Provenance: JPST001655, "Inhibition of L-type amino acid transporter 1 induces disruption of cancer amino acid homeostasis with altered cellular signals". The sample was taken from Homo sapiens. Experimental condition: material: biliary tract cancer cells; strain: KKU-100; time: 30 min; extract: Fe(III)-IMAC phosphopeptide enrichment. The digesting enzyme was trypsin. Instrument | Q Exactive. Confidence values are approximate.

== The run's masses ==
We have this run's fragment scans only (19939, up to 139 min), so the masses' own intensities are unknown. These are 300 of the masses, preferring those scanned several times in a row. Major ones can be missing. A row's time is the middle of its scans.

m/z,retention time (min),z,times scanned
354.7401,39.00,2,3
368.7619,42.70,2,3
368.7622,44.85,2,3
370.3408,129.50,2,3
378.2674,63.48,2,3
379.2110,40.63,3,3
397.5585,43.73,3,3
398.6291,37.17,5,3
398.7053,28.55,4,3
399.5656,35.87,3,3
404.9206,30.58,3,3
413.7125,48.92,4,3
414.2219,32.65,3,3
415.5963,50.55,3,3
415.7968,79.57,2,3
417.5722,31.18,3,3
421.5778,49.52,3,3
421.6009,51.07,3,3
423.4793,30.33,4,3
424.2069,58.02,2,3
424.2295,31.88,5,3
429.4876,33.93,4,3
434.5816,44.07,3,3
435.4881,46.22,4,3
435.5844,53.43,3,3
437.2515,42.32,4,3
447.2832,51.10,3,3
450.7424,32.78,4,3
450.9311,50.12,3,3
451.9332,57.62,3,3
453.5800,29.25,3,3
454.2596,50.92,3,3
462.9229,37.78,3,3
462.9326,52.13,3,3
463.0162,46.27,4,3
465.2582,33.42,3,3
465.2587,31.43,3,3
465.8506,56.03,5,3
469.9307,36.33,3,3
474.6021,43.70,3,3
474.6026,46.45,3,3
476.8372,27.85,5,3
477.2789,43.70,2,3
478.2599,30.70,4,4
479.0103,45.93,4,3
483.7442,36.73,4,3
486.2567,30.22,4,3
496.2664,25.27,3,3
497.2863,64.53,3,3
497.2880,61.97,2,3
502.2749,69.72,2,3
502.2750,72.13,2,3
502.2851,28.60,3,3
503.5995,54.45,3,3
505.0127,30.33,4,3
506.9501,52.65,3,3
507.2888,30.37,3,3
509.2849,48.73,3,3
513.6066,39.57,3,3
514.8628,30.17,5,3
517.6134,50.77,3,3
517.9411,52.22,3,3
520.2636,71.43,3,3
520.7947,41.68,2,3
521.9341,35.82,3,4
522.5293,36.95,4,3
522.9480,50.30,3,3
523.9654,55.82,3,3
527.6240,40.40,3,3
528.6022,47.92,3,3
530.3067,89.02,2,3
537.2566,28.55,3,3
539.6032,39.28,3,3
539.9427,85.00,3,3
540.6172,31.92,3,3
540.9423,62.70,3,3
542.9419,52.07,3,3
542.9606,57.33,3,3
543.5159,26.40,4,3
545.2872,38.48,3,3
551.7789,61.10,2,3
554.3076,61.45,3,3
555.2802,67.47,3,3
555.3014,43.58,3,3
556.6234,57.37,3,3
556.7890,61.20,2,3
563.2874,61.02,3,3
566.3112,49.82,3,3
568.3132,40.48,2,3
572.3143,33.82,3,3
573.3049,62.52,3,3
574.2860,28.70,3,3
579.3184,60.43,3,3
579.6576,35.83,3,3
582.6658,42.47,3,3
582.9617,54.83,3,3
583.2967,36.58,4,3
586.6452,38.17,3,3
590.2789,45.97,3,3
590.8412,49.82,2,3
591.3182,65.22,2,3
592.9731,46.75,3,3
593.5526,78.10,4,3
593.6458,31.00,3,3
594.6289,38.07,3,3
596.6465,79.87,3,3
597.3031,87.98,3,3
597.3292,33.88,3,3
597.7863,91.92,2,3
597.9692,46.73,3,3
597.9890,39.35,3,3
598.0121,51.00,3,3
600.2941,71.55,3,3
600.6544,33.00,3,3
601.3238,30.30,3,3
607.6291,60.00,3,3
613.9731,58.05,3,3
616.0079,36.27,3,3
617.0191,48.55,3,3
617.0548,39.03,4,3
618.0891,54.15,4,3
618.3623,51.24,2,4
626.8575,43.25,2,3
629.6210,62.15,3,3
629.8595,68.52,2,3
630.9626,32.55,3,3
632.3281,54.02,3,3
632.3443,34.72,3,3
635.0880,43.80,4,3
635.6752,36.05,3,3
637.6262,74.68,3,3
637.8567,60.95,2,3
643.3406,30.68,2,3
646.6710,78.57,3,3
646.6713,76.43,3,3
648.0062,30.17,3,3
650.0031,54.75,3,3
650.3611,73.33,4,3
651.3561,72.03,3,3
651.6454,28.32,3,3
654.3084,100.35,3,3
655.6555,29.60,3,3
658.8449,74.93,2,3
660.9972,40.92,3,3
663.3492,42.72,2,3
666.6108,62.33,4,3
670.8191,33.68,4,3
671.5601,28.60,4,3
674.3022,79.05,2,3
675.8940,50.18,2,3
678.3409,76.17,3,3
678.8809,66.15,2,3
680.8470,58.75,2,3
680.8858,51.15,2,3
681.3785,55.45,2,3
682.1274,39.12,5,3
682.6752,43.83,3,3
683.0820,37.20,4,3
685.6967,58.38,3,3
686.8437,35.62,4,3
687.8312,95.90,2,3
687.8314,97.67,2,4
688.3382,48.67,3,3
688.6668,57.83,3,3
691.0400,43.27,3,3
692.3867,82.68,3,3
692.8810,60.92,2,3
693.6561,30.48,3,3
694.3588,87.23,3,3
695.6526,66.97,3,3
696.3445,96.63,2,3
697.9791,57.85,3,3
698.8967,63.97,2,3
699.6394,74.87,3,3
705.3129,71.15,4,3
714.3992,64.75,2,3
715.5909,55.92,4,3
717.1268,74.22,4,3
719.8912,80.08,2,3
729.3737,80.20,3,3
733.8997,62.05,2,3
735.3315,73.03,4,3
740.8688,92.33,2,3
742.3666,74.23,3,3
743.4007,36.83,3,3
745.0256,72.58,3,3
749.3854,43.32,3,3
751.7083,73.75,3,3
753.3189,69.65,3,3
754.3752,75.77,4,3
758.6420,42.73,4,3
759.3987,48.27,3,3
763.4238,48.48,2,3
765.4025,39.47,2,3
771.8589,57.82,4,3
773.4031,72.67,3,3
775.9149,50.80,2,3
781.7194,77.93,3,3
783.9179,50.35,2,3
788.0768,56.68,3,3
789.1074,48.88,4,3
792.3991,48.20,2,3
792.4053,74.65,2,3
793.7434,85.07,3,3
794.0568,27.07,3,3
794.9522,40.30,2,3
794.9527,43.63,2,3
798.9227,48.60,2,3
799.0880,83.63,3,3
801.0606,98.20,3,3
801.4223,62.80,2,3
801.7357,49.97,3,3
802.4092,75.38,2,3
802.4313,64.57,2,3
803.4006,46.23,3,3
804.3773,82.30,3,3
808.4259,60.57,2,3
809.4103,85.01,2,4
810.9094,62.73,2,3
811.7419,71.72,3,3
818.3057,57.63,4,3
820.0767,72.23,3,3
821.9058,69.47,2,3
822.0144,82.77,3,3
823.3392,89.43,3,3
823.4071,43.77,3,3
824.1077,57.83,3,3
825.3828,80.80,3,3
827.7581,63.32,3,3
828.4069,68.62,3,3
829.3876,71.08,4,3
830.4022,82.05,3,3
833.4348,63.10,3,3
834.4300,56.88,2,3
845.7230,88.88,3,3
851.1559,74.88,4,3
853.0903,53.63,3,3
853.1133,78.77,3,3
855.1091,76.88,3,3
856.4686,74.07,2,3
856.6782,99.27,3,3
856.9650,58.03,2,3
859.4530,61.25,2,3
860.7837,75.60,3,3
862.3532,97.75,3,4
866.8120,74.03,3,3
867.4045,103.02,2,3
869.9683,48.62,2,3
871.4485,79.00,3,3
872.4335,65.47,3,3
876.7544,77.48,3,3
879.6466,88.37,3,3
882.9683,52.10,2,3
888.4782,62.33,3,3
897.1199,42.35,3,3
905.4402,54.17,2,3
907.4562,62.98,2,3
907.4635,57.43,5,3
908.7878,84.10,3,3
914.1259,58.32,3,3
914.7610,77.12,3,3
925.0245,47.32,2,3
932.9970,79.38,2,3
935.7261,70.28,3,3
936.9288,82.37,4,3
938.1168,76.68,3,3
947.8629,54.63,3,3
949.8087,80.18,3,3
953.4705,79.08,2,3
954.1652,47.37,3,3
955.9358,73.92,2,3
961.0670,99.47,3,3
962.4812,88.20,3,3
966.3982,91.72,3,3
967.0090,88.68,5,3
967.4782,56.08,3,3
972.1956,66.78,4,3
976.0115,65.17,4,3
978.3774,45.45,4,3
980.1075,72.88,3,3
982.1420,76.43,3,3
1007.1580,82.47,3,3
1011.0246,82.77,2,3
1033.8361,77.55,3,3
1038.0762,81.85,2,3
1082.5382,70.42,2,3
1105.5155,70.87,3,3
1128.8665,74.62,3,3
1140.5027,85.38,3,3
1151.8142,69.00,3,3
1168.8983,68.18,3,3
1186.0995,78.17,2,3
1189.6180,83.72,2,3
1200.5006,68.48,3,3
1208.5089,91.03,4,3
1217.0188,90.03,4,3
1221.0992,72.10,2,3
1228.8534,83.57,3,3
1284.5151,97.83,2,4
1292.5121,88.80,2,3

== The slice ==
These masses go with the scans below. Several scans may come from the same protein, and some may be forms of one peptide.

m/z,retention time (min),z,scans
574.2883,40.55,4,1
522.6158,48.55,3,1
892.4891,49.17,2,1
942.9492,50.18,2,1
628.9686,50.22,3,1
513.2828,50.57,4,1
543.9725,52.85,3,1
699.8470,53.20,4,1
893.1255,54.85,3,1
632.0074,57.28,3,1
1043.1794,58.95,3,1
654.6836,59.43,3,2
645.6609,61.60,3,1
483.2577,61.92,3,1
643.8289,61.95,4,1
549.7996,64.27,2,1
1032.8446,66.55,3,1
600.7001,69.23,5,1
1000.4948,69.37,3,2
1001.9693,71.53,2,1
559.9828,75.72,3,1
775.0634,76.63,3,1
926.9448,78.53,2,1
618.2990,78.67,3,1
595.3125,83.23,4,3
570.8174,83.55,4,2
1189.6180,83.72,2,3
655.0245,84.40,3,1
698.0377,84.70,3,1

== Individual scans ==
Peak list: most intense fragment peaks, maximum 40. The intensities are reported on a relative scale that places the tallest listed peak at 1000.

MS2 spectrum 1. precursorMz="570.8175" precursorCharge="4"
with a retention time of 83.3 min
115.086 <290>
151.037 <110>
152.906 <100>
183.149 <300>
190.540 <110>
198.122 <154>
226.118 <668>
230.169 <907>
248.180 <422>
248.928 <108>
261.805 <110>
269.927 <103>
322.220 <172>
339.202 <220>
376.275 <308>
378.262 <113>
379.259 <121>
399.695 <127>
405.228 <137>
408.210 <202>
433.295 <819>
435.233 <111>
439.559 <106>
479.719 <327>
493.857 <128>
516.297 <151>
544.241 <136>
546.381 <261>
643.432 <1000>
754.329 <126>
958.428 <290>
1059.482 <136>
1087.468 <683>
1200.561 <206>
Annotated peaks:
- 376.275: y1
- 433.295: y2
- 546.381: y3
- 643.432: y4
- 322.220: y4^2+
- 516.297: b3
- 958.428: b7
- 1087.468: b8
- 1200.561: b9
- 1059.482: a8
- 198.122: internal-PQ-CO
- 226.118: internal-PQ
- 339.202: internal-IPQ
- 230.169: tag ion
Interpretation: [TMT6plex]-ATNES[Dehydrated]EDEIPQLVPIGK[TMT6plex] (likely, 70%) or [TMT6plex]-ATNESED[Dehydrated]EIPQLVPIGK[TMT6plex] (unlikely, 5%)
Source protein: Ribosomal L1 domain-containing protein 1 (RSL1D1, O76021), if the peptide is right

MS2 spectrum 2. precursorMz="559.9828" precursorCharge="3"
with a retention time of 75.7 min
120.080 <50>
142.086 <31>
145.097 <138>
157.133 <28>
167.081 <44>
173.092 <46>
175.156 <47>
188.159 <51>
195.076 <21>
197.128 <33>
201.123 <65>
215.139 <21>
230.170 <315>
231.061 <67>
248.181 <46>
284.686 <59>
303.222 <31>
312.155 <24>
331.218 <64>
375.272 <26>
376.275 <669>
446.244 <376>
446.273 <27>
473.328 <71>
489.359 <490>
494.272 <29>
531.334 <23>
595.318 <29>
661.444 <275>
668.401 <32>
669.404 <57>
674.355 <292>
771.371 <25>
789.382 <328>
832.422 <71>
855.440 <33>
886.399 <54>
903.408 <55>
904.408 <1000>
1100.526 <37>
Annotated peaks:
- 376.275: y1
- 489.359: y2
- 661.444: y4
- 331.218: b1
- 446.244: b2
- 674.355: b4
- 789.382: b5
- 904.408: b6
- 771.371: b5-H2O
- 886.399: b6-H2O
- 1100.526: b8-H2O
- 303.222: a1
- 531.334: a3
- 145.097: internal-TA-CO
- 173.092: internal-TA
- 197.128: internal-IT-H2O
- 215.139: internal-IT
- 231.061: internal-DD
- 230.170: tag ion
Interpretation: [TMT6plex]-TDLDDDITALK[TMT6plex] (confident, 99%)
Source protein: Parafibromin (CDC73, Q6P1J9)

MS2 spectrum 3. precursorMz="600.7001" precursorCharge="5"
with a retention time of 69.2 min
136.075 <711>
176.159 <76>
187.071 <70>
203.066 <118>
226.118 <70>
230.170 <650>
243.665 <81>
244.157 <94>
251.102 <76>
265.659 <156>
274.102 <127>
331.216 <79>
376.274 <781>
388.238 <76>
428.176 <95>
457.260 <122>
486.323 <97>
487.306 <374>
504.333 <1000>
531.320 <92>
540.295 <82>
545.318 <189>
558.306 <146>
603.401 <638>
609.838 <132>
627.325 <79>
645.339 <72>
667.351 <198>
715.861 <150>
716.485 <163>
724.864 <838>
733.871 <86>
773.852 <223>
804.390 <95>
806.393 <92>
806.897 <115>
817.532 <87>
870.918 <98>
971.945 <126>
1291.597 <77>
Annotated peaks:
- 376.274: y1
- 504.333: y2
- 603.401: y3
- 716.485: y4
- 817.532: y5
- 331.216: b1
- 388.238: b2
- 773.852: b10^2+
- 486.323: y2-H2O
- 487.306: y2-NH3
- 244.157: y2-NH3^2+
- 457.260: b3-H3PO4
- 558.306: b4-H3PO4
- 645.339: b5-H3PO4
- 545.318: b7-H3PO4^2+
- 609.838: b8-H3PO4^2+
- 667.351: b9-H3PO4^2+
- 724.864: b10-H3PO4^2+
- 806.393: b11-H3PO4^2+
- 870.918: b12-H3PO4^2+
- 971.945: b14-H3PO4^2+
- 187.071: internal-DA
- 203.066: internal-SD
- 274.102: internal-SDA
- 136.075: Imm-Y
- 230.170: tag ion
- 806.897: b11-H3PO4^2+ M+1
Interpretation: [TMT6plex]-TGS[Phospho]TSSK[TMT6plex]EDDYESDAATIVQK[TMT6plex] (likely, 80%) or [TMT6plex]-TGST[Phospho]SSK[TMT6plex]EDDYESDAATIVQK[TMT6plex] (unlikely, 10%)
Source protein: E3 ubiquitin-protein ligase UBR4 (UBR4, Q5T4S7)

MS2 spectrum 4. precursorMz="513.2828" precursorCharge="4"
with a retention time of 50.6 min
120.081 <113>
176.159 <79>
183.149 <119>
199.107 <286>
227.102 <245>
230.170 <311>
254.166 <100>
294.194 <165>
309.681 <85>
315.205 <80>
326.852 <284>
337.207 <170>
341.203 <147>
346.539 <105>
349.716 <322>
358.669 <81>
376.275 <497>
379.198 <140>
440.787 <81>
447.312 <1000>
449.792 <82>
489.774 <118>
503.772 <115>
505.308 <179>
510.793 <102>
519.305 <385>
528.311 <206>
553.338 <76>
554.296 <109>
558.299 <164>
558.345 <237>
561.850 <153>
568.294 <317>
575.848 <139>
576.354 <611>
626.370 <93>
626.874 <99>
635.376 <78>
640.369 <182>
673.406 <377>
Annotated peaks:
- 376.275: y1
- 447.312: y2
- 576.354: y3
- 673.406: y4
- 337.207: y4^2+
- 315.205: b3^2+
- 503.772: b6^2+
- 568.294: b7^2+
- 379.198: b7^3+
- 558.345: y3-H2O
- 349.716: b4-H3PO4^2+
- 519.305: b7-H3PO4^2+
- 575.848: b8-H3PO4^2+
- 640.369: b9-H3PO4^2+
- 199.107: internal-EP-CO
- 227.102: internal-EP
- 230.170: tag ion
Interpretation: [TMT6plex]-RSRS[Phospho]PLELEPEAK[TMT6plex] (probable, 95%)
Source protein: DNA damage-binding protein 2 (DDB2, Q92466)

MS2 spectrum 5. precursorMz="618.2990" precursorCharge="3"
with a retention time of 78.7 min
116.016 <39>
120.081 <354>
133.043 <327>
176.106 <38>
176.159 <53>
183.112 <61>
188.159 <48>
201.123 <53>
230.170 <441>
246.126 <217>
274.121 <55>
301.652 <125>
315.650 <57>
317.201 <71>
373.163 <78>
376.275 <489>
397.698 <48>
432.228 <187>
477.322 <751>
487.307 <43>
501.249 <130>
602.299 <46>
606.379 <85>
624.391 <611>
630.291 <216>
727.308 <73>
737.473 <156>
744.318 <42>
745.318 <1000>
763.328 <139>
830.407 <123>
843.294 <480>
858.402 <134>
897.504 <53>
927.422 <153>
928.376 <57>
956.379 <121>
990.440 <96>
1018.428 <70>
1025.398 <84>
Annotated peaks:
- 376.275: y1
- 477.322: y2
- 624.391: y3
- 737.473: y4
- 897.504: y5
- 317.201: b1
- 432.228: b2
- 843.294: b5
- 956.379: b6
- 606.379: y3-H2O
- 501.249: b3-H3PO4
- 630.291: b4-H3PO4
- 745.318: b5-H3PO4
- 858.402: b6-H3PO4
- 1018.428: b7-H3PO4
- 246.126: internal-IC[Carbamidomethyl]-CO
- 274.121: internal-IC[Carbamidomethyl]
- 120.081: Imm-F
- 133.043: Imm-C(cam)
- 230.170: tag ion
Interpretation: [TMT6plex]-SDS[Phospho]EDIC[Carbamidomethyl]LFTK[TMT6plex] (confident, 99%)
Source protein: Ribosomal L1 domain-containing protein 1 (RSL1D1, O76021)

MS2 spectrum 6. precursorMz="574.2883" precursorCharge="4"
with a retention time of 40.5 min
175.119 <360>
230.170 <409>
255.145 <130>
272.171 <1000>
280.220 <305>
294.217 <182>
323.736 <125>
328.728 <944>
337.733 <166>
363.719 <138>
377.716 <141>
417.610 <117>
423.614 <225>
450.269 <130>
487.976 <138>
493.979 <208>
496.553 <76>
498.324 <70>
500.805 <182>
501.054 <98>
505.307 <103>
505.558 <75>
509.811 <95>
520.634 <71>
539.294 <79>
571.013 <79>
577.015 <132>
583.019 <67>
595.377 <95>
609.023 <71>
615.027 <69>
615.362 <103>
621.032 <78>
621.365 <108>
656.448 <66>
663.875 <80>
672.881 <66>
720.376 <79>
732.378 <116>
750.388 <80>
Annotated peaks:
- 175.119: y1
- 272.171: y2
- 294.217: b1^2+
- 377.716: b2^2+
- 255.145: y2-NH3
- 539.294: y5-H3PO4
- 750.388: y7-H3PO4
- 656.448: b2-H3PO4
- 328.728: b2-H3PO4^2+
- 230.170: tag ion
Interpretation: [TMT6plex]-K[TMT6plex]S[Phospho]PAK[TMT6plex]S[Phospho]PNPST[Phospho]PR (unlikely, 15%) or [TMT6plex]-K[TMT6plex]S[Phospho]PAK[TMT6plex]S[Phospho]PNPS[Phospho]TPR (unlikely, 10%)
Source protein: Ribosomal L1 domain-containing protein 1 (RSL1D1, O76021), if the peptide is right

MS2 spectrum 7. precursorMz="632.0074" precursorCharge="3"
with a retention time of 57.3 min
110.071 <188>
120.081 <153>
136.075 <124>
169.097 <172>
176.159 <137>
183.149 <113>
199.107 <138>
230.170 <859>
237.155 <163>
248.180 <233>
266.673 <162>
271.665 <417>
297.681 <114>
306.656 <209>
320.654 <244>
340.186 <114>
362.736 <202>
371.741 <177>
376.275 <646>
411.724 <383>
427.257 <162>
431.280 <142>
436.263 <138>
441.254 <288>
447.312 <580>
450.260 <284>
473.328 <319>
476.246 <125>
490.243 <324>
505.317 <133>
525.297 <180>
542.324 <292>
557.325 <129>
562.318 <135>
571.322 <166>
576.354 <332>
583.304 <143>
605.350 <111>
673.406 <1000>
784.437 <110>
Against scan 4, the neutral mass is about 156.10 Da lighter. Recurring here: scan 4's y1, y2, y3 and y4. Shifted by that mass, divided by the ion's charge: that scan's b3^2+ to 237.155 (b2^2+ here), b7^2+ to 490.243 (b6^2+ here).
Annotated peaks:
- 376.275: y1
- 447.312: y2
- 576.354: y3
- 673.406: y4
- 237.155: b2^2+
- 320.654: b3^2+
- 490.243: b6^2+
- 784.437: y5-H2O
- 542.324: b3-H3PO4
- 271.665: b3-H3PO4^2+
- 441.254: b6-H3PO4^2+
- 562.318: b8-H3PO4^2+
- 340.186: internal-PLE
- 230.170: tag ion
Interpretation: [TMT6plex]-SRS[Phospho]PLELEPEAK[TMT6plex] (probable, 95%)
Source protein: DNA damage-binding protein 2 (DDB2, Q92466)

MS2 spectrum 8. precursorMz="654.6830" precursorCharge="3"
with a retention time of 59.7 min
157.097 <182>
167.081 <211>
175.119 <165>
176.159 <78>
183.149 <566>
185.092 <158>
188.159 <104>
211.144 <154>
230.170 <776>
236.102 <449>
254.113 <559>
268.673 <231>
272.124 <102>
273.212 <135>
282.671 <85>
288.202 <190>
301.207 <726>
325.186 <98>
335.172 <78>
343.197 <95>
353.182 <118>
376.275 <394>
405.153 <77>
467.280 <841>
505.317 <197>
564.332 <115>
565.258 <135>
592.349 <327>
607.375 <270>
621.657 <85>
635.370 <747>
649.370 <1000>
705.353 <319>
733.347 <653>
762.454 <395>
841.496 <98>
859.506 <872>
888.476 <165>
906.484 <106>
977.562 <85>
Annotated peaks:
- 376.275: y1
- 505.317: y2
- 592.349: y3
- 649.370: y4
- 325.186: y4^2+
- 762.454: y5
- 859.506: y6
- 301.207: b1
- 565.258: b3
- 733.347: b5
- 841.496: y6-H2O
- 467.280: b3-H3PO4
- 564.332: b4-H3PO4
- 635.370: b5-H3PO4
- 906.484: b8-H3PO4
- 273.212: a1
- 705.353: a5
- 157.097: internal-PS-CO
- 167.081: internal-PS-H2O
- 183.149: internal-PL-CO
- 185.092: internal-PS
- 211.144: internal-PL
- 254.113: internal-PSS-H2O
- 272.124: internal-PSS
- 353.182: internal-PAPS
- 230.170: tag ion
Interpretation: [TMT6plex]-APS[Phospho]PAPSSVPLGSEK[TMT6plex] (confident, 99%)
Source protein: Ankyrin repeat domain-containing protein 17 (ANKRD17, O75179)

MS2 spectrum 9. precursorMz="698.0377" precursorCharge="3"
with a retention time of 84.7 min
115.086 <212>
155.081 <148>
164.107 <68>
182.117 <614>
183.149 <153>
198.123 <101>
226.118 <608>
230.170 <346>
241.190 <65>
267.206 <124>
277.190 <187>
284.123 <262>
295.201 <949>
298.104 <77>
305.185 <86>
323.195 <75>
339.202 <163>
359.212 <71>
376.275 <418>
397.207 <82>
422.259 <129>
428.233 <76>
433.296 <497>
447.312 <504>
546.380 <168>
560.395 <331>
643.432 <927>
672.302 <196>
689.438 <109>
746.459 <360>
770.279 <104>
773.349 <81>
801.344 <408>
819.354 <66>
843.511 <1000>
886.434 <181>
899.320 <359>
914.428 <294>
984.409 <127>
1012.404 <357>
Annotated peaks:
- 376.275: y1
- 433.296: y2
- 546.380: y3
- 643.432: y4
- 359.212: b1
- 770.279: b4
- 899.320: b5
- 1012.404: b6
- 428.233: b2-H3PO4
- 672.302: b4-H3PO4
- 801.344: b5-H3PO4
- 914.428: b6-H3PO4
- 984.409: a6
- 339.202: internal-IPQ
- 230.170: tag ion
Interpretation: [TMT6plex]-ES[Phospho]EDEIPQLVPIGK[TMT6plex] (confident, 99%)
Source protein: Ribosomal L1 domain-containing protein 1 (RSL1D1, O76021)

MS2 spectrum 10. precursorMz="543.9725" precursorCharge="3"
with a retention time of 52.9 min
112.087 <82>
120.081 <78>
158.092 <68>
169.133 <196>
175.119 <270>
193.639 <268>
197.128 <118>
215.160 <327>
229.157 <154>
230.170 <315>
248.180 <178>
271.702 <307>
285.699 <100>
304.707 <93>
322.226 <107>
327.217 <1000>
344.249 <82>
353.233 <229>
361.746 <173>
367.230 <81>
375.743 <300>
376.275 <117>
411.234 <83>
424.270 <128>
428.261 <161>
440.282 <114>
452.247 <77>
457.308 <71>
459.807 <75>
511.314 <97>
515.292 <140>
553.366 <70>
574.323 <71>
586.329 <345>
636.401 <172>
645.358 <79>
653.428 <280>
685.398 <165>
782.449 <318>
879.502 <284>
Annotated peaks:
- 175.119: y1
- 428.261: y4
- 515.292: y5
- 586.329: y6
- 685.398: y7
- 782.449: y8
- 879.502: y9
- 193.639: b1^2+
- 457.308: b2
- 229.157: b2^2+
- 285.699: b3^2+
- 158.092: y1-NH3
- 411.234: y4-NH3
- 440.282: b2-NH3
- 553.366: b3-NH3
- 653.428: b4-H3PO4
- 327.217: b4-H3PO4^2+
- 375.743: b5-H3PO4^2+
- 424.270: b6-H3PO4^2+
- 511.314: parent-H3PO4^3+
- 169.133: internal-PV-CO
- 197.128: internal-PV
- 452.247: internal-PPVAS
- 112.087: Imm-R-NH3
- 230.170: tag ion
Interpretation: [TMT6plex]-RAIT[Phospho]PPVASPVGR (confident, 99%)
Source protein: Trafficking protein particle complex subunit 14 (TRAPPC14, Q8WVR3)

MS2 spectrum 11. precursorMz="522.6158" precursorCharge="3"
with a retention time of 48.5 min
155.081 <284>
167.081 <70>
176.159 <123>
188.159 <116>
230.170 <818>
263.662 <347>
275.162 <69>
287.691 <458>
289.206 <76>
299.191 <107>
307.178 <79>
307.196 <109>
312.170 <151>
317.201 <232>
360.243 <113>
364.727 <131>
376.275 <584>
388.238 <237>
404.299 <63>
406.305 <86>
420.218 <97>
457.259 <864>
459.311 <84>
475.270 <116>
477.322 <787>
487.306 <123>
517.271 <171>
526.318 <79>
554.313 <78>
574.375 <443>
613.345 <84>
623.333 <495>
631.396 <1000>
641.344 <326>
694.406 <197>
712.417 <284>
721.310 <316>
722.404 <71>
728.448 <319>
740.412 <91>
Annotated peaks:
- 376.275: y1
- 477.322: y2
- 574.375: y3
- 287.691: y3^2+
- 631.396: y4
- 728.448: y5
- 364.727: y5^2+
- 317.201: b1
- 388.238: b2
- 459.311: y2-H2O
- 307.196: y4-H2O^2+
- 457.259: b3-H3PO4
- 554.313: b4-H3PO4
- 641.344: b5-H3PO4
- 721.310: b5-H2O
- 740.412: b6-H3PO4
- 289.206: a1
- 360.243: a2
- 155.081: internal-PG
- 230.170: tag ion
Interpretation: [TMT6plex]-SAS[Phospho]PSVPGPTK[TMT6plex] (probable, 85%) or [TMT6plex]-SASPS[Phospho]VPGPTK[TMT6plex] (unlikely, 15%)
Source protein: Histone-lysine N-methyltransferase 2A (KMT2A, Q03164)

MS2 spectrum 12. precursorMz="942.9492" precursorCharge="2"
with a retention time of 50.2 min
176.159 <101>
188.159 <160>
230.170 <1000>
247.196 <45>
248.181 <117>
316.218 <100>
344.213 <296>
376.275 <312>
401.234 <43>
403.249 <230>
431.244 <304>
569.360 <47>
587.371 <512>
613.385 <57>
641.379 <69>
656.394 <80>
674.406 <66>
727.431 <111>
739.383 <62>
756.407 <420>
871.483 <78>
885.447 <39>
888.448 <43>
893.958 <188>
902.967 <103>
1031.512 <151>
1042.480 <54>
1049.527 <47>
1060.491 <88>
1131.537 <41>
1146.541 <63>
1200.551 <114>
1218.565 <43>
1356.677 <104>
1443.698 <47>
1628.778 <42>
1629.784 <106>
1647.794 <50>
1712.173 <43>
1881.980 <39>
Annotated peaks:
- 376.275: y1
- 587.371: y3
- 344.213: b1
- 431.244: b2
- 641.379: b4
- 756.407: b5
- 1060.491: b8
- 1131.537: b9
- 569.360: y3-H2O
- 656.394: y4-H3PO4
- 727.431: y5-H3PO4
- 871.483: y7-H3PO4
- 1031.512: y8-H3PO4
- 1146.541: y9-H3PO4
- 1356.677: y11-H3PO4
- 1443.698: y12-H3PO4
- 739.383: b5-NH3
- 1042.480: b8-H2O
- 1200.551: b10-H3PO4
- 316.218: a1
- 403.249: a2
- 613.385: a4
- 893.958: parent-H3PO4^2+
- 230.170: tag ion
Interpretation: [TMT6plex]-NSPLDC[Carbamidomethyl]GSAS[Phospho]PNK[TMT6plex] (confident, 99%)
Source protein: Ankyrin repeat domain-containing protein 17 (ANKRD17, O75179)

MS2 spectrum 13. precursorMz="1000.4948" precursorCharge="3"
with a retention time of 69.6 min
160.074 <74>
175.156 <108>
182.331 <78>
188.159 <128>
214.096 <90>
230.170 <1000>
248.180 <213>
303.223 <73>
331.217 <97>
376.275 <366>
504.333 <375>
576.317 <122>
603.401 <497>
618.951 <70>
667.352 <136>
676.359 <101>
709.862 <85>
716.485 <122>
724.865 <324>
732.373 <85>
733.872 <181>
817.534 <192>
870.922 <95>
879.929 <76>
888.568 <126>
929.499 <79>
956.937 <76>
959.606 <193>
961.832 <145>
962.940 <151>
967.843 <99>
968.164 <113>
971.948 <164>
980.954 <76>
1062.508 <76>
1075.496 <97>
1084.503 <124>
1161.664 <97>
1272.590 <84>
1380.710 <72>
Annotated peaks:
- 376.275: y1
- 504.333: y2
- 603.401: y3
- 716.485: y4
- 817.534: y5
- 888.568: y6
- 959.606: y7
- 1161.664: y9
- 331.217: b1
- 576.317: b4
- 732.373: b6-H3PO4
- 667.352: b9-H3PO4^2+
- 724.865: b10-H3PO4^2+
- 870.922: b12-H3PO4^2+
- 971.948: b14-H3PO4^2+
- 303.223: a1
- 230.170: tag ion
Interpretation: [TMT6plex]-TGSTS[Phospho]SK[TMT6plex]EDDYESDAATIVQK[TMT6plex] (possible, 50%) or [TMT6plex]-TGSTSS[Phospho]K[TMT6plex]EDDYESDAATIVQK[TMT6plex] (possible, 45%)
Source protein: E3 ubiquitin-protein ligase UBR4 (UBR4, Q5T4S7)

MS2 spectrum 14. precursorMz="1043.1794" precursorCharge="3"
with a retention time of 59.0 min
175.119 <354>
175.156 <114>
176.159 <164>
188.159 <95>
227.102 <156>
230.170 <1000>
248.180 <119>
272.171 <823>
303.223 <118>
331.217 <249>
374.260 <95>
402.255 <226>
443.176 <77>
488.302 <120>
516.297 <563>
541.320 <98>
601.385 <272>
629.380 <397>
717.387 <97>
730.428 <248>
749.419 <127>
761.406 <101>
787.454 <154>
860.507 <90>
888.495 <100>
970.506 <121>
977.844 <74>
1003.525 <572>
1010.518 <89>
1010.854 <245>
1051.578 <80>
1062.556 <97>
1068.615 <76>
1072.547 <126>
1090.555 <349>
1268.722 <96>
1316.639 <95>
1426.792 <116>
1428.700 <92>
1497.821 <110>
Annotated peaks:
- 175.119: y1
- 272.171: y2
- 331.217: b1
- 402.255: b2
- 516.297: b3
- 629.380: b4
- 730.428: b5
- 787.454: b6
- 888.495: b7
- 1003.525: b8
- 1090.555: b9
- 1316.639: b11
- 1068.615: y7-H3PO4
- 1268.722: y9-H3PO4
- 1426.792: y11-H3PO4
- 1497.821: y12-H3PO4
- 749.419: y12-H3PO4^2+
- 970.506: y16-H3PO4^2+
- 1072.547: b9-H2O
- 303.223: a1
- 374.260: a2
- 488.302: a3
- 601.385: a4
- 860.507: a7
- 1062.556: a9
- 1010.518: parent-H3PO4^3+
- 227.102: internal-PE
- 443.176: internal-PETD
- 230.170: tag ion
- 1010.854: parent-H3PO4^3+ M+1
Interpretation: [TMT6plex]-TANLTGTDSPETDASASLQQNK[TMT6plex]S[Phospho]PR (confident, 98%)
Source protein: Partitioning defective 3 homolog B (PARD3B, Q8TEW8)

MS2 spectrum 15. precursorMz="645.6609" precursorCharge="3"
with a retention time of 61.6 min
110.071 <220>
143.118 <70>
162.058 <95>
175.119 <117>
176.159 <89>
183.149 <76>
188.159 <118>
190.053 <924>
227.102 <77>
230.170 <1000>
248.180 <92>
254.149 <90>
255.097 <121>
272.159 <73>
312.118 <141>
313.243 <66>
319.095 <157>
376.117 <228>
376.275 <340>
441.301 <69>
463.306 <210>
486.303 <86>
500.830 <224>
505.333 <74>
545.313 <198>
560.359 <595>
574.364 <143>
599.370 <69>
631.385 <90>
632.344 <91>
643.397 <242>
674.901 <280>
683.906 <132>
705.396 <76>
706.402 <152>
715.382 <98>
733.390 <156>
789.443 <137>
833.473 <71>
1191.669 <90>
Annotated peaks:
- 376.275: y1
- 463.306: y2
- 560.359: y3
- 190.053: b1
- 319.095: b2
- 376.117: b3
- 643.397: y4-H3PO4
- 500.830: y5-H3PO4^2+
- 574.364: y6-H3PO4^2+
- 631.385: y7-H3PO4^2+
- 674.901: y8-H3PO4^2+
- 715.382: y8-NH3^2+
- 255.097: b2-CH4SO
- 312.118: b3-CH4SO
- 162.058: a1
- 505.333: internal-FK[TMT6plex]
- 230.170: tag ion
Interpretation: [Acetyl]-M[Oxidation]EGISNFK[TMT6plex]T[Phospho]PSK[TMT6plex] (confident, 99%)
Source protein: Lymphokine-activated killer T-cell-originated protein kinase (PBK, Q96KB5)

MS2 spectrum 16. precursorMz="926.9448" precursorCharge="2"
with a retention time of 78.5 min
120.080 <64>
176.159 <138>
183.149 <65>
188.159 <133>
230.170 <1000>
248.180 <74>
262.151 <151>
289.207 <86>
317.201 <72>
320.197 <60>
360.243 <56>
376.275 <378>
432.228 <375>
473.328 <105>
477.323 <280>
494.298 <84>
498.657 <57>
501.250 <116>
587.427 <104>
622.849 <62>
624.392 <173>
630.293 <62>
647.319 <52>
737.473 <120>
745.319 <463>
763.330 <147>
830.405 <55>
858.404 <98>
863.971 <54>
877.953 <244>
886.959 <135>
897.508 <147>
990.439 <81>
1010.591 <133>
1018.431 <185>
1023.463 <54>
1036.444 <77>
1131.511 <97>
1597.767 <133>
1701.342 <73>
Same neutral mass as scan 5, in a different charge state and at about the same time. The peaks in common include that scan's b1, b2, y1, y2, y3, y4 and y5.
Annotated peaks:
- 376.275: y1
- 477.323: y2
- 624.392: y3
- 737.473: y4
- 897.508: y5
- 1010.591: y6
- 317.201: b1
- 432.228: b2
- 501.250: b3-H3PO4
- 630.293: b4-H3PO4
- 745.319: b5-H3PO4
- 858.404: b6-H3PO4
- 1018.431: b7-H3PO4
- 1131.511: b8-H3PO4
- 289.207: a1
- 877.953: parent-H3PO4^2+
- 120.080: Imm-F
- 230.170: tag ion
Interpretation: [TMT6plex]-SDS[Phospho]EDIC[Carbamidomethyl]LFTK[TMT6plex] (confident, 99%)
Source protein: Ribosomal L1 domain-containing protein 1 (RSL1D1, O76021)

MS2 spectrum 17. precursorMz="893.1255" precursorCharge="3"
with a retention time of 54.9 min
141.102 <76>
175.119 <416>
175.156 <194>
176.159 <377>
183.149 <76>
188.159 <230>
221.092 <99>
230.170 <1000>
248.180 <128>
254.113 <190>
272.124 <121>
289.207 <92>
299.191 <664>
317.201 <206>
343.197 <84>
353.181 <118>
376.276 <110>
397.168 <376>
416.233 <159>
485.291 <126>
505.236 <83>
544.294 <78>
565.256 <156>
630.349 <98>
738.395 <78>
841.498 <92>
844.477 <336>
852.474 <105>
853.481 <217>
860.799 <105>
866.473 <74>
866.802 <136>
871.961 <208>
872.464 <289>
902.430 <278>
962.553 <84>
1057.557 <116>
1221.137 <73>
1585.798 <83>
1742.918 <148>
Annotated peaks:
- 175.119: y1
- 505.236: y4
- 902.430: y8
- 630.349: y9^2+
- 1742.918: y14
- 871.961: y14^2+
- 317.201: b1
- 485.291: b3
- 289.207: a1
- 841.498: internal-PLGSEK[TMT6plex]
- 230.170: tag ion
- 872.464: y14^2+ M+1
Interpretation: [TMT6plex]-SPAPS[Phospho]SVPLGSEK[TMT6plex]PSNVSQDR (possible, 40%) or [TMT6plex]-S[Phospho]PAPSSVPLGSEK[TMT6plex]PSNVSQDR (unlikely, 30%) or [TMT6plex]-SPAPSS[Phospho]VPLGSEK[TMT6plex]PSNVSQDR (unlikely, 15%)
Source protein: Ankyrin repeat domain-containing protein 17 (ANKRD17, O75179)

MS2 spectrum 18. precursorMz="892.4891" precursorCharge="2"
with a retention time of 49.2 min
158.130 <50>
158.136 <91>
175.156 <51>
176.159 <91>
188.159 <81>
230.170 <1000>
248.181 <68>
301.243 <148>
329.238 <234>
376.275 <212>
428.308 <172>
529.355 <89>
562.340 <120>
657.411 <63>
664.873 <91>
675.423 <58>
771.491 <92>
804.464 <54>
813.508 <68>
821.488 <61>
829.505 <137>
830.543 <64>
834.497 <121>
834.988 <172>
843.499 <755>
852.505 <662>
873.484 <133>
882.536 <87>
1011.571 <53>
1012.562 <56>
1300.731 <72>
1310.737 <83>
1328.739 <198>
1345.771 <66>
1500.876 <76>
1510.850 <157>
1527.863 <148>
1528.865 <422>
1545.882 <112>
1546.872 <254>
Annotated peaks:
- 376.275: y1
- 562.340: y3
- 675.423: y4
- 804.464: y5
- 329.238: b1
- 428.308: b2
- 529.355: b3
- 657.411: b4
- 813.508: b5
- 873.484: y6-H3PO4
- 882.536: b6-H3PO4
- 1011.571: b7-H3PO4
- 1310.737: b10-H3PO4
- 301.243: a1
- 843.499: parent-H3PO4^2+
- 230.170: tag ion
Interpretation: [TMT6plex]-VVTQRS[Phospho]EIGEK[TMT6plex] (confident, 99%)
Source protein: Centrosomal protein of 170 kDa (CEP170, Q5SW79)

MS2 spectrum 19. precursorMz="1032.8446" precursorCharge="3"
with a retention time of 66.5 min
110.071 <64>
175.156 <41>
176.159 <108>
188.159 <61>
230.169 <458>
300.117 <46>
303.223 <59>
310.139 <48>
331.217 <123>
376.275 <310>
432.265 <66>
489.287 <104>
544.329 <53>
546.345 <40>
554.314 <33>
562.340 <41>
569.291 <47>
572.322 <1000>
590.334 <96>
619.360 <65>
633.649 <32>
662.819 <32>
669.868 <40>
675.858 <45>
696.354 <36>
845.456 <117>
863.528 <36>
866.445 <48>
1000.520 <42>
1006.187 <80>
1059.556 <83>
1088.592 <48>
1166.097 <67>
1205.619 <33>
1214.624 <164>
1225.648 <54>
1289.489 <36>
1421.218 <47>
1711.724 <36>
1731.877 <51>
Annotated peaks:
- 376.275: y1
- 619.360: y3
- 845.456: y5
- 1088.592: y7
- 1225.648: y8
- 669.868: y9^2+
- 1731.877: y12
- 866.445: y12^2+
- 1059.556: y16^2+
- 331.217: b1
- 432.265: b2
- 489.287: b3
- 572.322: b4-H3PO4
- 303.223: a1
- 300.117: internal-PDS
- 310.139: internal-PPD
- 110.071: Imm-H
- 230.169: tag ion
Interpretation: [TMT6plex]-TTGT[Phospho]PPDSSLVTYELHSRPEQDK[TMT6plex] (likely, 75%) or [TMT6plex]-TTGTPPDS[Phospho]SLVTYELHSRPEQDK[TMT6plex] (unlikely, 15%) or [TMT6plex]-TTGTPPDSS[Phospho]LVTYELHSRPEQDK[TMT6plex] (unlikely, 5%)
Source protein: Dynactin subunit 2 (DCTN2, Q13561)

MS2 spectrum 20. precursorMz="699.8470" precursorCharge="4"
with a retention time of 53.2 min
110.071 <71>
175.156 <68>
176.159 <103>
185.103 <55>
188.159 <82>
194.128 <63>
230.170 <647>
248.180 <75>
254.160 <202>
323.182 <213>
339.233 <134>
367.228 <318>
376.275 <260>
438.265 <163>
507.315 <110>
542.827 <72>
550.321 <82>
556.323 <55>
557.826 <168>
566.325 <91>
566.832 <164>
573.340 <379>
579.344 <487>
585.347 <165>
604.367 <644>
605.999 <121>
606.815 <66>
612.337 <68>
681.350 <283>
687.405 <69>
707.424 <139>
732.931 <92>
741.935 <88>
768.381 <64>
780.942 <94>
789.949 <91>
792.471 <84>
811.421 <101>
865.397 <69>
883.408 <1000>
Annotated peaks:
- 376.275: y1
- 507.315: y2
- 254.160: y2^2+
- 604.367: y3
- 367.228: b1
- 438.265: b2
- 566.325: b3
- 681.350: b4
- 768.381: b5
- 883.408: b6
- 687.405: y4-H3PO4
- 542.827: y8-H3PO4^2+
- 865.397: b6-H2O
- 339.233: a1
- 110.071: Imm-H
- 230.170: tag ion
Interpretation: [TMT6plex]-HAQDSDPRS[Phospho]PTLGIART[Phospho]PMK[TMT6plex] (likely, 80%) or [TMT6plex]-HAQDSDPRSPT[Phospho]LGIART[Phospho]PMK[TMT6plex] (unlikely, 15%)
Source protein: Cell division cycle-associated protein 3 (CDCA3, Q99618)

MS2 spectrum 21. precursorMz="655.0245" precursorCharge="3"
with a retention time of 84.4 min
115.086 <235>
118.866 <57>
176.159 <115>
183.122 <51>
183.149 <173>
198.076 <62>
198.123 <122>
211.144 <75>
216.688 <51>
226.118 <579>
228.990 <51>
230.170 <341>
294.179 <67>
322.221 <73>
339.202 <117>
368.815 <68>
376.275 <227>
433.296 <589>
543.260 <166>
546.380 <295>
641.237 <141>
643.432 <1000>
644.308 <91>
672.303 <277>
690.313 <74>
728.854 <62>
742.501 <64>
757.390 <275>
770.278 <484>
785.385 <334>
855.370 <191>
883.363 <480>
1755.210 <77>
Against scan 9, this peptide measures about 129.04 Da lighter. Recurring here: that scan's y1, y2, y3 and y4. Shifted by that mass: that scan's b4 to 641.237 (b3 here), b5 to 770.278 (b4 here), b6 to 883.363 (b5 here).
Annotated peaks:
- 376.275: y1
- 433.296: y2
- 546.380: y3
- 643.432: y4
- 322.221: y4^2+
- 742.501: y5
- 641.237: b3
- 770.278: b4
- 883.363: b5
- 543.260: b3-H3PO4
- 672.303: b4-H3PO4
- 785.385: b5-H3PO4
- 855.370: a5
- 183.149: internal-IP-CO
- 198.123: internal-PQ-CO
- 211.144: internal-IP
- 226.118: internal-PQ
- 339.202: internal-IPQ
- 230.170: tag ion
Interpretation: [TMT6plex]-S[Phospho]EDEIPQLVPIGK[TMT6plex] (confident, 99%)
Source protein: Ribosomal L1 domain-containing protein 1 (RSL1D1, O76021)

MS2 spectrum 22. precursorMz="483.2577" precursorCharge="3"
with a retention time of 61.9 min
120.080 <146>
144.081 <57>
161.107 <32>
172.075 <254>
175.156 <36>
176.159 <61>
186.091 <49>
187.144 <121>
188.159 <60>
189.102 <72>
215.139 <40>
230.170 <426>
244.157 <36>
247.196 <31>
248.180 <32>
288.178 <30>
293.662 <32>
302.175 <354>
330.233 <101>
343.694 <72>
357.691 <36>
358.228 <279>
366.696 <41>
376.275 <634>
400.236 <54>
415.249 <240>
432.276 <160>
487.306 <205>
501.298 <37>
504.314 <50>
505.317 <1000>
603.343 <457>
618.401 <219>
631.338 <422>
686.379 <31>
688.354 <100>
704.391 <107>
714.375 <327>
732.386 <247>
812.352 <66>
Annotated peaks:
- 376.275: y1
- 505.317: y2
- 618.401: y3
- 358.228: b1
- 415.249: b2
- 487.306: y2-H2O
- 244.157: y2-H2O^2+
- 631.338: b4-H3PO4
- 732.386: b5-H3PO4
- 812.352: b5-H2O
- 330.233: a1
- 187.144: internal-TI-CO
- 215.139: internal-TI
- 120.080: Imm-F
- 230.170: tag ion
Interpretation: [TMT6plex]-QGS[Phospho]FTIEK[TMT6plex] (confident, 98%)
Source protein: Centrosomal protein of 170 kDa (CEP170, Q5SW79)

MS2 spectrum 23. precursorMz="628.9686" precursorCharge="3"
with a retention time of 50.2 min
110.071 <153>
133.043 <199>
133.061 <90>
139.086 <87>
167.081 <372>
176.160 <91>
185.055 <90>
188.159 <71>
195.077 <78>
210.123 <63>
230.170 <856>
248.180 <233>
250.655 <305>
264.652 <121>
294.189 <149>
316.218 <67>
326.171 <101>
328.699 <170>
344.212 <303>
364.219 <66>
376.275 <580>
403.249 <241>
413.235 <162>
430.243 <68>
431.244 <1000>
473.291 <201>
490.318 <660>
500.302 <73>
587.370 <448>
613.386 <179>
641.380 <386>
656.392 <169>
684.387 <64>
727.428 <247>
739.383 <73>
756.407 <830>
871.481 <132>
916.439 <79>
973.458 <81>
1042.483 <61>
The same neutral mass as scan 12, at another charge and at about the same time. Shared peaks include that scan's b1, b2, b4, b5, y1 and y3.
Annotated peaks:
- 376.275: y1
- 490.318: y2
- 587.370: y3
- 294.189: y3^2+
- 344.212: b1
- 431.244: b2
- 641.380: b4
- 756.407: b5
- 916.439: b6
- 973.458: b7
- 473.291: y2-NH3
- 656.392: y4-H3PO4
- 328.699: y4-H3PO4^2+
- 727.428: y5-H3PO4
- 364.219: y5-H3PO4^2+
- 871.481: y7-H3PO4
- 413.235: b2-H2O
- 739.383: b5-NH3
- 1042.483: b8-H2O
- 316.218: a1
- 403.249: a2
- 500.302: a3
- 613.386: a4
- 326.171: internal-PLD
- 133.043: Imm-C(cam)
- 230.170: tag ion
Interpretation: [TMT6plex]-NSPLDC[Carbamidomethyl]GSAS[Phospho]PNK[TMT6plex] (confident, 99%)
Source protein: Ankyrin repeat domain-containing protein 17 (ANKRD17, O75179)

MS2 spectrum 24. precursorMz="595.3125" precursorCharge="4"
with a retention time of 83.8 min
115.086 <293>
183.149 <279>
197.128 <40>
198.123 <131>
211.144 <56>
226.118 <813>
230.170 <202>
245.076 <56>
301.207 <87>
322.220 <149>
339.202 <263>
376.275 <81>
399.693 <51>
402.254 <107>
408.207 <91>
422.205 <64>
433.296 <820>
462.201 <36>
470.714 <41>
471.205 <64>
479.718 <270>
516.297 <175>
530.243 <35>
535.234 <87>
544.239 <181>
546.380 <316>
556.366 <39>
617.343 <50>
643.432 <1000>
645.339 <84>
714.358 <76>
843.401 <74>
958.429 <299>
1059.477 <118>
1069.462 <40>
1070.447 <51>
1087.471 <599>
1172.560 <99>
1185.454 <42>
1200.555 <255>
Relative to scan 9, this peptide measures about 286.13 Da heavier. The peaks in common include scan 9's y1, y2, y3 and y4. Shifted by that mass: scan 9's b1 to 645.339 (b4 here), b5 to 1185.454 (b8 here).
Annotated peaks:
- 376.275: y1
- 433.296: y2
- 546.380: y3
- 643.432: y4
- 322.220: y4^2+
- 301.207: b1
- 402.254: b2
- 516.297: b3
- 645.339: b4
- 1185.454: b8
- 714.358: b5-H3PO4
- 843.401: b6-H3PO4
- 958.429: b7-H3PO4
- 1087.471: b8-H3PO4
- 1200.555: b9-H3PO4
- 617.343: a4
- 183.149: internal-IP-CO
- 197.128: internal-VP
- 198.123: internal-PQ-CO
- 211.144: internal-IP
- 226.118: internal-PQ
- 245.076: internal-ED
- 339.202: internal-IPQ
- 230.170: tag ion
Interpretation: [TMT6plex]-ATNES[Phospho]EDEIPQLVPIGK[TMT6plex] (confident, 99%)
Source protein: Ribosomal L1 domain-containing protein 1 (RSL1D1, O76021)

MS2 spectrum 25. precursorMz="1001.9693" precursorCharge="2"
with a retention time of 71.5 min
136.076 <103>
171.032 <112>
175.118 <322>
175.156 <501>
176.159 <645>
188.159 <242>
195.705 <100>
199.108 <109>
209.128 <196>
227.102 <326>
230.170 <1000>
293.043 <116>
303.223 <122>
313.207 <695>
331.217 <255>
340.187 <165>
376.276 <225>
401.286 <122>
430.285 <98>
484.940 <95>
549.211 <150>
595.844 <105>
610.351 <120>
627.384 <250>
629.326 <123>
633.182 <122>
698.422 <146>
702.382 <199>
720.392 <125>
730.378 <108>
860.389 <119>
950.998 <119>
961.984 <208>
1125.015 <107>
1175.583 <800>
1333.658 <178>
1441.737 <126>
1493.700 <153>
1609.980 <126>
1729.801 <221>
Annotated peaks:
- 175.118: y1
- 401.286: y3
- 627.384: y5
- 698.422: y6
- 1175.583: y10
- 1333.658: y12
- 1493.700: y13
- 610.351: y5-NH3
- 629.326: b4-H3PO4
- 730.378: b5-H3PO4
- 340.187: internal-PEI
- 549.211: internal-PGYC[Carbamidomethyl]A
- 136.076: Imm-Y
- 230.170: tag ion
Interpretation: [TMT6plex]-T[Phospho]VC[Carbamidomethyl]GTPGYC[Carbamidomethyl]APEILR (likely, 70%) or [TMT6plex]-TVC[Carbamidomethyl]GT[Phospho]PGYC[Carbamidomethyl]APEILR (unlikely, 30%)
Source protein: Calcium/calmodulin-dependent protein kinase type IV (CAMK4, Q16566)

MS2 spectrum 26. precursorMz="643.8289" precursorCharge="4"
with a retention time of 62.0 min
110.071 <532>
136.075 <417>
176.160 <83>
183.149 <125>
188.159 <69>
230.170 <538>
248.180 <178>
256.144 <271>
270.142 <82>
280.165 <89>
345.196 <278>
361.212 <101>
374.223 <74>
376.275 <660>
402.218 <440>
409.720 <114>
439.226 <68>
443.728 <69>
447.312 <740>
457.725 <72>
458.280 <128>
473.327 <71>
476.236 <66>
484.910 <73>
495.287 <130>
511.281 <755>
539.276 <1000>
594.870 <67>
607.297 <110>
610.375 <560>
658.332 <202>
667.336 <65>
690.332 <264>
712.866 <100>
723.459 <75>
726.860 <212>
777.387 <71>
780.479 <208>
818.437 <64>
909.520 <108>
Annotated peaks:
- 376.275: y1
- 447.312: y2
- 610.375: y3
- 723.459: y4
- 780.479: y5
- 909.520: y6
- 345.196: b1
- 402.218: b2
- 539.276: b3
- 270.142: b3^2+
- 818.437: b6-H3PO4
- 409.720: b6-H3PO4^2+
- 658.332: b10-H3PO4^2+
- 726.860: b11-H3PO4^2+
- 374.223: a2
- 511.281: a3
- 110.071: Imm-H
- 136.075: Imm-Y
- 230.170: tag ion
Interpretation: [TMT6plex]-DGHPLS[Phospho]PERDHLEGLYAK[TMT6plex] (confident, 99%)
Source protein: Partitioning defective 3 homolog B (PARD3B, Q8TEW8)

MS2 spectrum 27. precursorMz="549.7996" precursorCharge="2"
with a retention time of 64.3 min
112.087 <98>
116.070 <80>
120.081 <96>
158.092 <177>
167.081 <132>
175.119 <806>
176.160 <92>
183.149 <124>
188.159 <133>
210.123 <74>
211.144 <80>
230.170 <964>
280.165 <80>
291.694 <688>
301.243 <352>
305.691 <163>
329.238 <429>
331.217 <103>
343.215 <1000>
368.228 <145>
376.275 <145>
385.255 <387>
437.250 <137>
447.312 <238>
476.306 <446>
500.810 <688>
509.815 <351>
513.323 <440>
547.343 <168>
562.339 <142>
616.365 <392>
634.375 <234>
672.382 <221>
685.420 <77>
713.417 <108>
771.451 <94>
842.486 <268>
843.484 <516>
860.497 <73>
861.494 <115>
Annotated peaks:
- 175.119: y1
- 385.255: y3
- 329.238: b1
- 476.306: b2
- 547.343: b3
- 158.092: y1-NH3
- 368.228: y3-NH3
- 672.382: y6-H3PO4
- 616.365: b4-H3PO4
- 713.417: b5-H3PO4
- 301.243: a1
- 500.810: parent-H3PO4^2+
- 112.087: Imm-R-NH3
- 120.081: Imm-F
- 230.170: tag ion
Interpretation: [TMT6plex]-VFAS[Phospho]PLR (confident, 99%)
Source protein: Zinc finger protein 580 (ZNF580, Q9UK33)

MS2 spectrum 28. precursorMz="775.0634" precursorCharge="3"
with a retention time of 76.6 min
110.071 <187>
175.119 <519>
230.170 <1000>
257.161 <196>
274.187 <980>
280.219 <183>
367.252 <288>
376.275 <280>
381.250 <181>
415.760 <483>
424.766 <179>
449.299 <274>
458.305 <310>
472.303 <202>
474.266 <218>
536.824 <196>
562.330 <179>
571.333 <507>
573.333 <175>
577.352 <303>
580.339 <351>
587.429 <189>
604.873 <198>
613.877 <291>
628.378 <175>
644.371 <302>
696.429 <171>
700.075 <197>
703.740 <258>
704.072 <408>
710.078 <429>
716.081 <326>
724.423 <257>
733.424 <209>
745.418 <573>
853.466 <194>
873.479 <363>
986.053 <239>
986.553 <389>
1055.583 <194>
Annotated peaks:
- 175.119: y1
- 274.187: y2
- 474.266: y4
- 573.333: y5
- 644.371: y6
- 745.418: y7
- 873.479: y8
- 986.553: y9
- 587.429: b1
- 381.250: b3^2+
- 257.161: y2-NH3
- 1055.583: y10-H3PO4
- 415.760: b4-H3PO4^2+
- 472.303: b5-H3PO4^2+
- 536.824: b6-H3PO4^2+
- 230.170: tag ion
Interpretation: [TMT6plex]-K[TMT6plex]SSS[Phospho]LES[Phospho]LQTAVAEVR (probable, 90%) or [TMT6plex]-K[TMT6plex]SS[Phospho]SLES[Phospho]LQTAVAEVR (unlikely, 5%)
Source protein: Partitioning defective 3 homolog B (PARD3B, Q8TEW8)

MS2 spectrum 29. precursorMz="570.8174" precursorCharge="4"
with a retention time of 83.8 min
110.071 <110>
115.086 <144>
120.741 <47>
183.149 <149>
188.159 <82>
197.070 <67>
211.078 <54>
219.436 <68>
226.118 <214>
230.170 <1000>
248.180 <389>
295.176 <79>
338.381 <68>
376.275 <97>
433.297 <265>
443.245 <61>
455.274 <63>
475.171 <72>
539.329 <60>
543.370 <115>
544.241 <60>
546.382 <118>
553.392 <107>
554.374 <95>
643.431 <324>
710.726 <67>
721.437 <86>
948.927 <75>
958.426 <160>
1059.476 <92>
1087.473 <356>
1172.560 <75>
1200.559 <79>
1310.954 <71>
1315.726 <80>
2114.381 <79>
Annotated peaks:
- 376.275: y1
- 433.297: y2
- 546.382: y3
- 643.431: y4
- 958.426: b7
- 1087.473: b8
- 1200.559: b9
- 1059.476: a8
- 1172.560: a9
- 230.170: tag ion
Interpretation: [TMT6plex]-ATNES[Dehydrated]EDEIPQLVPIGK[TMT6plex] (unlikely, 20%) or [TMT6plex]-AT[Dehydrated]NESEDEIPQLVPIGK[TMT6plex] (unlikely, 10%)
Source protein: Ribosomal L1 domain-containing protein 1 (RSL1D1, O76021), if the peptide is right

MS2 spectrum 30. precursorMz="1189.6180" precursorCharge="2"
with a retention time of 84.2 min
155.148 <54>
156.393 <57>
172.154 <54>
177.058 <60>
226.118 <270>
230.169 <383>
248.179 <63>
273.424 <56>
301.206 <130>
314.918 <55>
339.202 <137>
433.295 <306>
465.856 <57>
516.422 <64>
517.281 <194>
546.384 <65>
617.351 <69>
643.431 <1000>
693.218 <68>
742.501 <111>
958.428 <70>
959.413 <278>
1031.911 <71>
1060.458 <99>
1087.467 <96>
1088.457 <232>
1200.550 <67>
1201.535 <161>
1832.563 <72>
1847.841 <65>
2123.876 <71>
The same neutral mass as scan 24, at another charge and at about the same time. Recurring here: that scan's b1, y2, y3 and y4.
Annotated peaks:
- 433.295: y2
- 546.384: y3
- 643.431: y4
- 742.501: y5
- 301.206: b1
- 958.428: b7-H3PO4
- 1087.467: b8-H3PO4
- 1200.550: b9-H3PO4
- 226.118: internal-PQ
- 339.202: internal-IPQ
- 230.169: tag ion
Interpretation: [TMT6plex]-ATNES[Phospho]EDEIPQLVPIGK[TMT6plex] (likely, 80%) or [TMT6plex]-AT[Phospho]NESEDEIPQLVPIGK[TMT6plex] (unlikely, 20%)
Source protein: Ribosomal L1 domain-containing protein 1 (RSL1D1, O76021)

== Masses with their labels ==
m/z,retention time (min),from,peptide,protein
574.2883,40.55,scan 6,[TMT6plex]-K[TMT6plex]S[Phospho]PAK[TMT6plex]S[Phospho]PNPST[Phospho]PR (only a guess),"RSL1D1, if the peptide is right"
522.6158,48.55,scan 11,[TMT6plex]-SAS[Phospho]PSVPGPTK[TMT6plex] (site uncertain),KMT2A
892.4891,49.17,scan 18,[TMT6plex]-VVTQRS[Phospho]EIGEK[TMT6plex],CEP170
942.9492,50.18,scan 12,[TMT6plex]-NSPLDC[Carbamidomethyl]GSAS[Phospho]PNK[TMT6plex],ANKRD17
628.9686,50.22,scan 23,[TMT6plex]-NSPLDC[Carbamidomethyl]GSAS[Phospho]PNK[TMT6plex],ANKRD17
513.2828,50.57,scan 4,[TMT6plex]-RSRS[Phospho]PLELEPEAK[TMT6plex],DDB2
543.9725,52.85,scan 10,[TMT6plex]-RAIT[Phospho]PPVASPVGR,TRAPPC14
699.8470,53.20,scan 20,[TMT6plex]-HAQDSDPRS[Phospho]PTLGIART[Phospho]PMK[TMT6plex] (site uncertain),CDCA3
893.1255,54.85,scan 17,[TMT6plex]-SPAPS[Phospho]SVPLGSEK[TMT6plex]PSNVSQDR (site uncertain),ANKRD17
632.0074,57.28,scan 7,[TMT6plex]-SRS[Phospho]PLELEPEAK[TMT6plex],DDB2
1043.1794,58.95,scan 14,[TMT6plex]-TANLTGTDSPETDASASLQQNK[TMT6plex]S[Phospho]PR,PARD3B
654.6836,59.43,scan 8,[TMT6plex]-APS[Phospho]PAPSSVPLGSEK[TMT6plex],ANKRD17
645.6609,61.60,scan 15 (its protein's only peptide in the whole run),[Acetyl]-M[Oxidation]EGISNFK[TMT6plex]T[Phospho]PSK[TMT6plex],PBK (rests on one peptide)
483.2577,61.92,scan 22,[TMT6plex]-QGS[Phospho]FTIEK[TMT6plex],CEP170
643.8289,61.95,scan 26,[TMT6plex]-DGHPLS[Phospho]PERDHLEGLYAK[TMT6plex],PARD3B
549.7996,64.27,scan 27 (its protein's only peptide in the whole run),[TMT6plex]-VFAS[Phospho]PLR,ZNF580 (rests on one peptide)
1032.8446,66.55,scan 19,[TMT6plex]-TTGT[Phospho]PPDSSLVTYELHSRPEQDK[TMT6plex] (site uncertain),DCTN2
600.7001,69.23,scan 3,[TMT6plex]-TGS[Phospho]TSSK[TMT6plex]EDDYESDAATIVQK[TMT6plex] (site uncertain),UBR4
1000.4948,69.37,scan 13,[TMT6plex]-TGSTS[Phospho]SK[TMT6plex]EDDYESDAATIVQK[TMT6plex] (site uncertain),UBR4
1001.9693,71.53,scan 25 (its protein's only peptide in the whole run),[TMT6plex]-T[Phospho]VC[Carbamidomethyl]GTPGYC[Carbamidomethyl]APEILR (site uncertain),CAMK4 (rests on one peptide)
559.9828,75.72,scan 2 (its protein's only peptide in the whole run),[TMT6plex]-TDLDDDITALK[TMT6plex],CDC73 (rests on one peptide)
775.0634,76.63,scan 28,[TMT6plex]-K[TMT6plex]SSS[Phospho]LES[Phospho]LQTAVAEVR (site uncertain),PARD3B
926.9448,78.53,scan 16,[TMT6plex]-SDS[Phospho]EDIC[Carbamidomethyl]LFTK[TMT6plex],RSL1D1
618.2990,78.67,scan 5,[TMT6plex]-SDS[Phospho]EDIC[Carbamidomethyl]LFTK[TMT6plex],RSL1D1
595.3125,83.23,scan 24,[TMT6plex]-ATNES[Phospho]EDEIPQLVPIGK[TMT6plex],RSL1D1
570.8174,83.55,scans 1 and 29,[TMT6plex]-ATNES[Dehydrated]EDEIPQLVPIGK[TMT6plex] (uncertain),"RSL1D1, if the peptide is right"
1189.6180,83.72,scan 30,[TMT6plex]-ATNES[Phospho]EDEIPQLVPIGK[TMT6plex] (site uncertain),RSL1D1
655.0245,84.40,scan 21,[TMT6plex]-S[Phospho]EDEIPQLVPIGK[TMT6plex],RSL1D1
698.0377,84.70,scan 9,[TMT6plex]-ES[Phospho]EDEIPQLVPIGK[TMT6plex],RSL1D1

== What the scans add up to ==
- Scans 4 and 7: 2 peptides of DNA damage-binding protein 2 (DDB2, Q92466). These scans cover residues 23-35 of its 427 residues.
- Scans 5, 9, 16, 21, 24 and 30: 4 peptides of Ribosomal L1 domain-containing protein 1 (RSL1D1, O76021). These scans cover residues 90-100 and 357-373 of its 490 residues. Scans 1, 6 and 29 may belong here too.
- Scans 8, 12, 17 and 23: 3 peptides of Ankyrin repeat domain-containing protein 17 (ANKRD17, O75179). These scans cover residues 2058-2070 and 2399-2421 of its 2603 residues.
- Scans 14, 26 and 28: 3 peptides of Partitioning defective 3 homolog B (PARD3B, Q8TEW8). These scans cover residues 330-354, 743-758 and 985-1002 of its 1205 residues.
- Scans 18 and 22: 2 peptides of Centrosomal protein of 170 kDa (CEP170, Q5SW79). These scans cover residues 662-672 and 836-843 of its 1584 residues.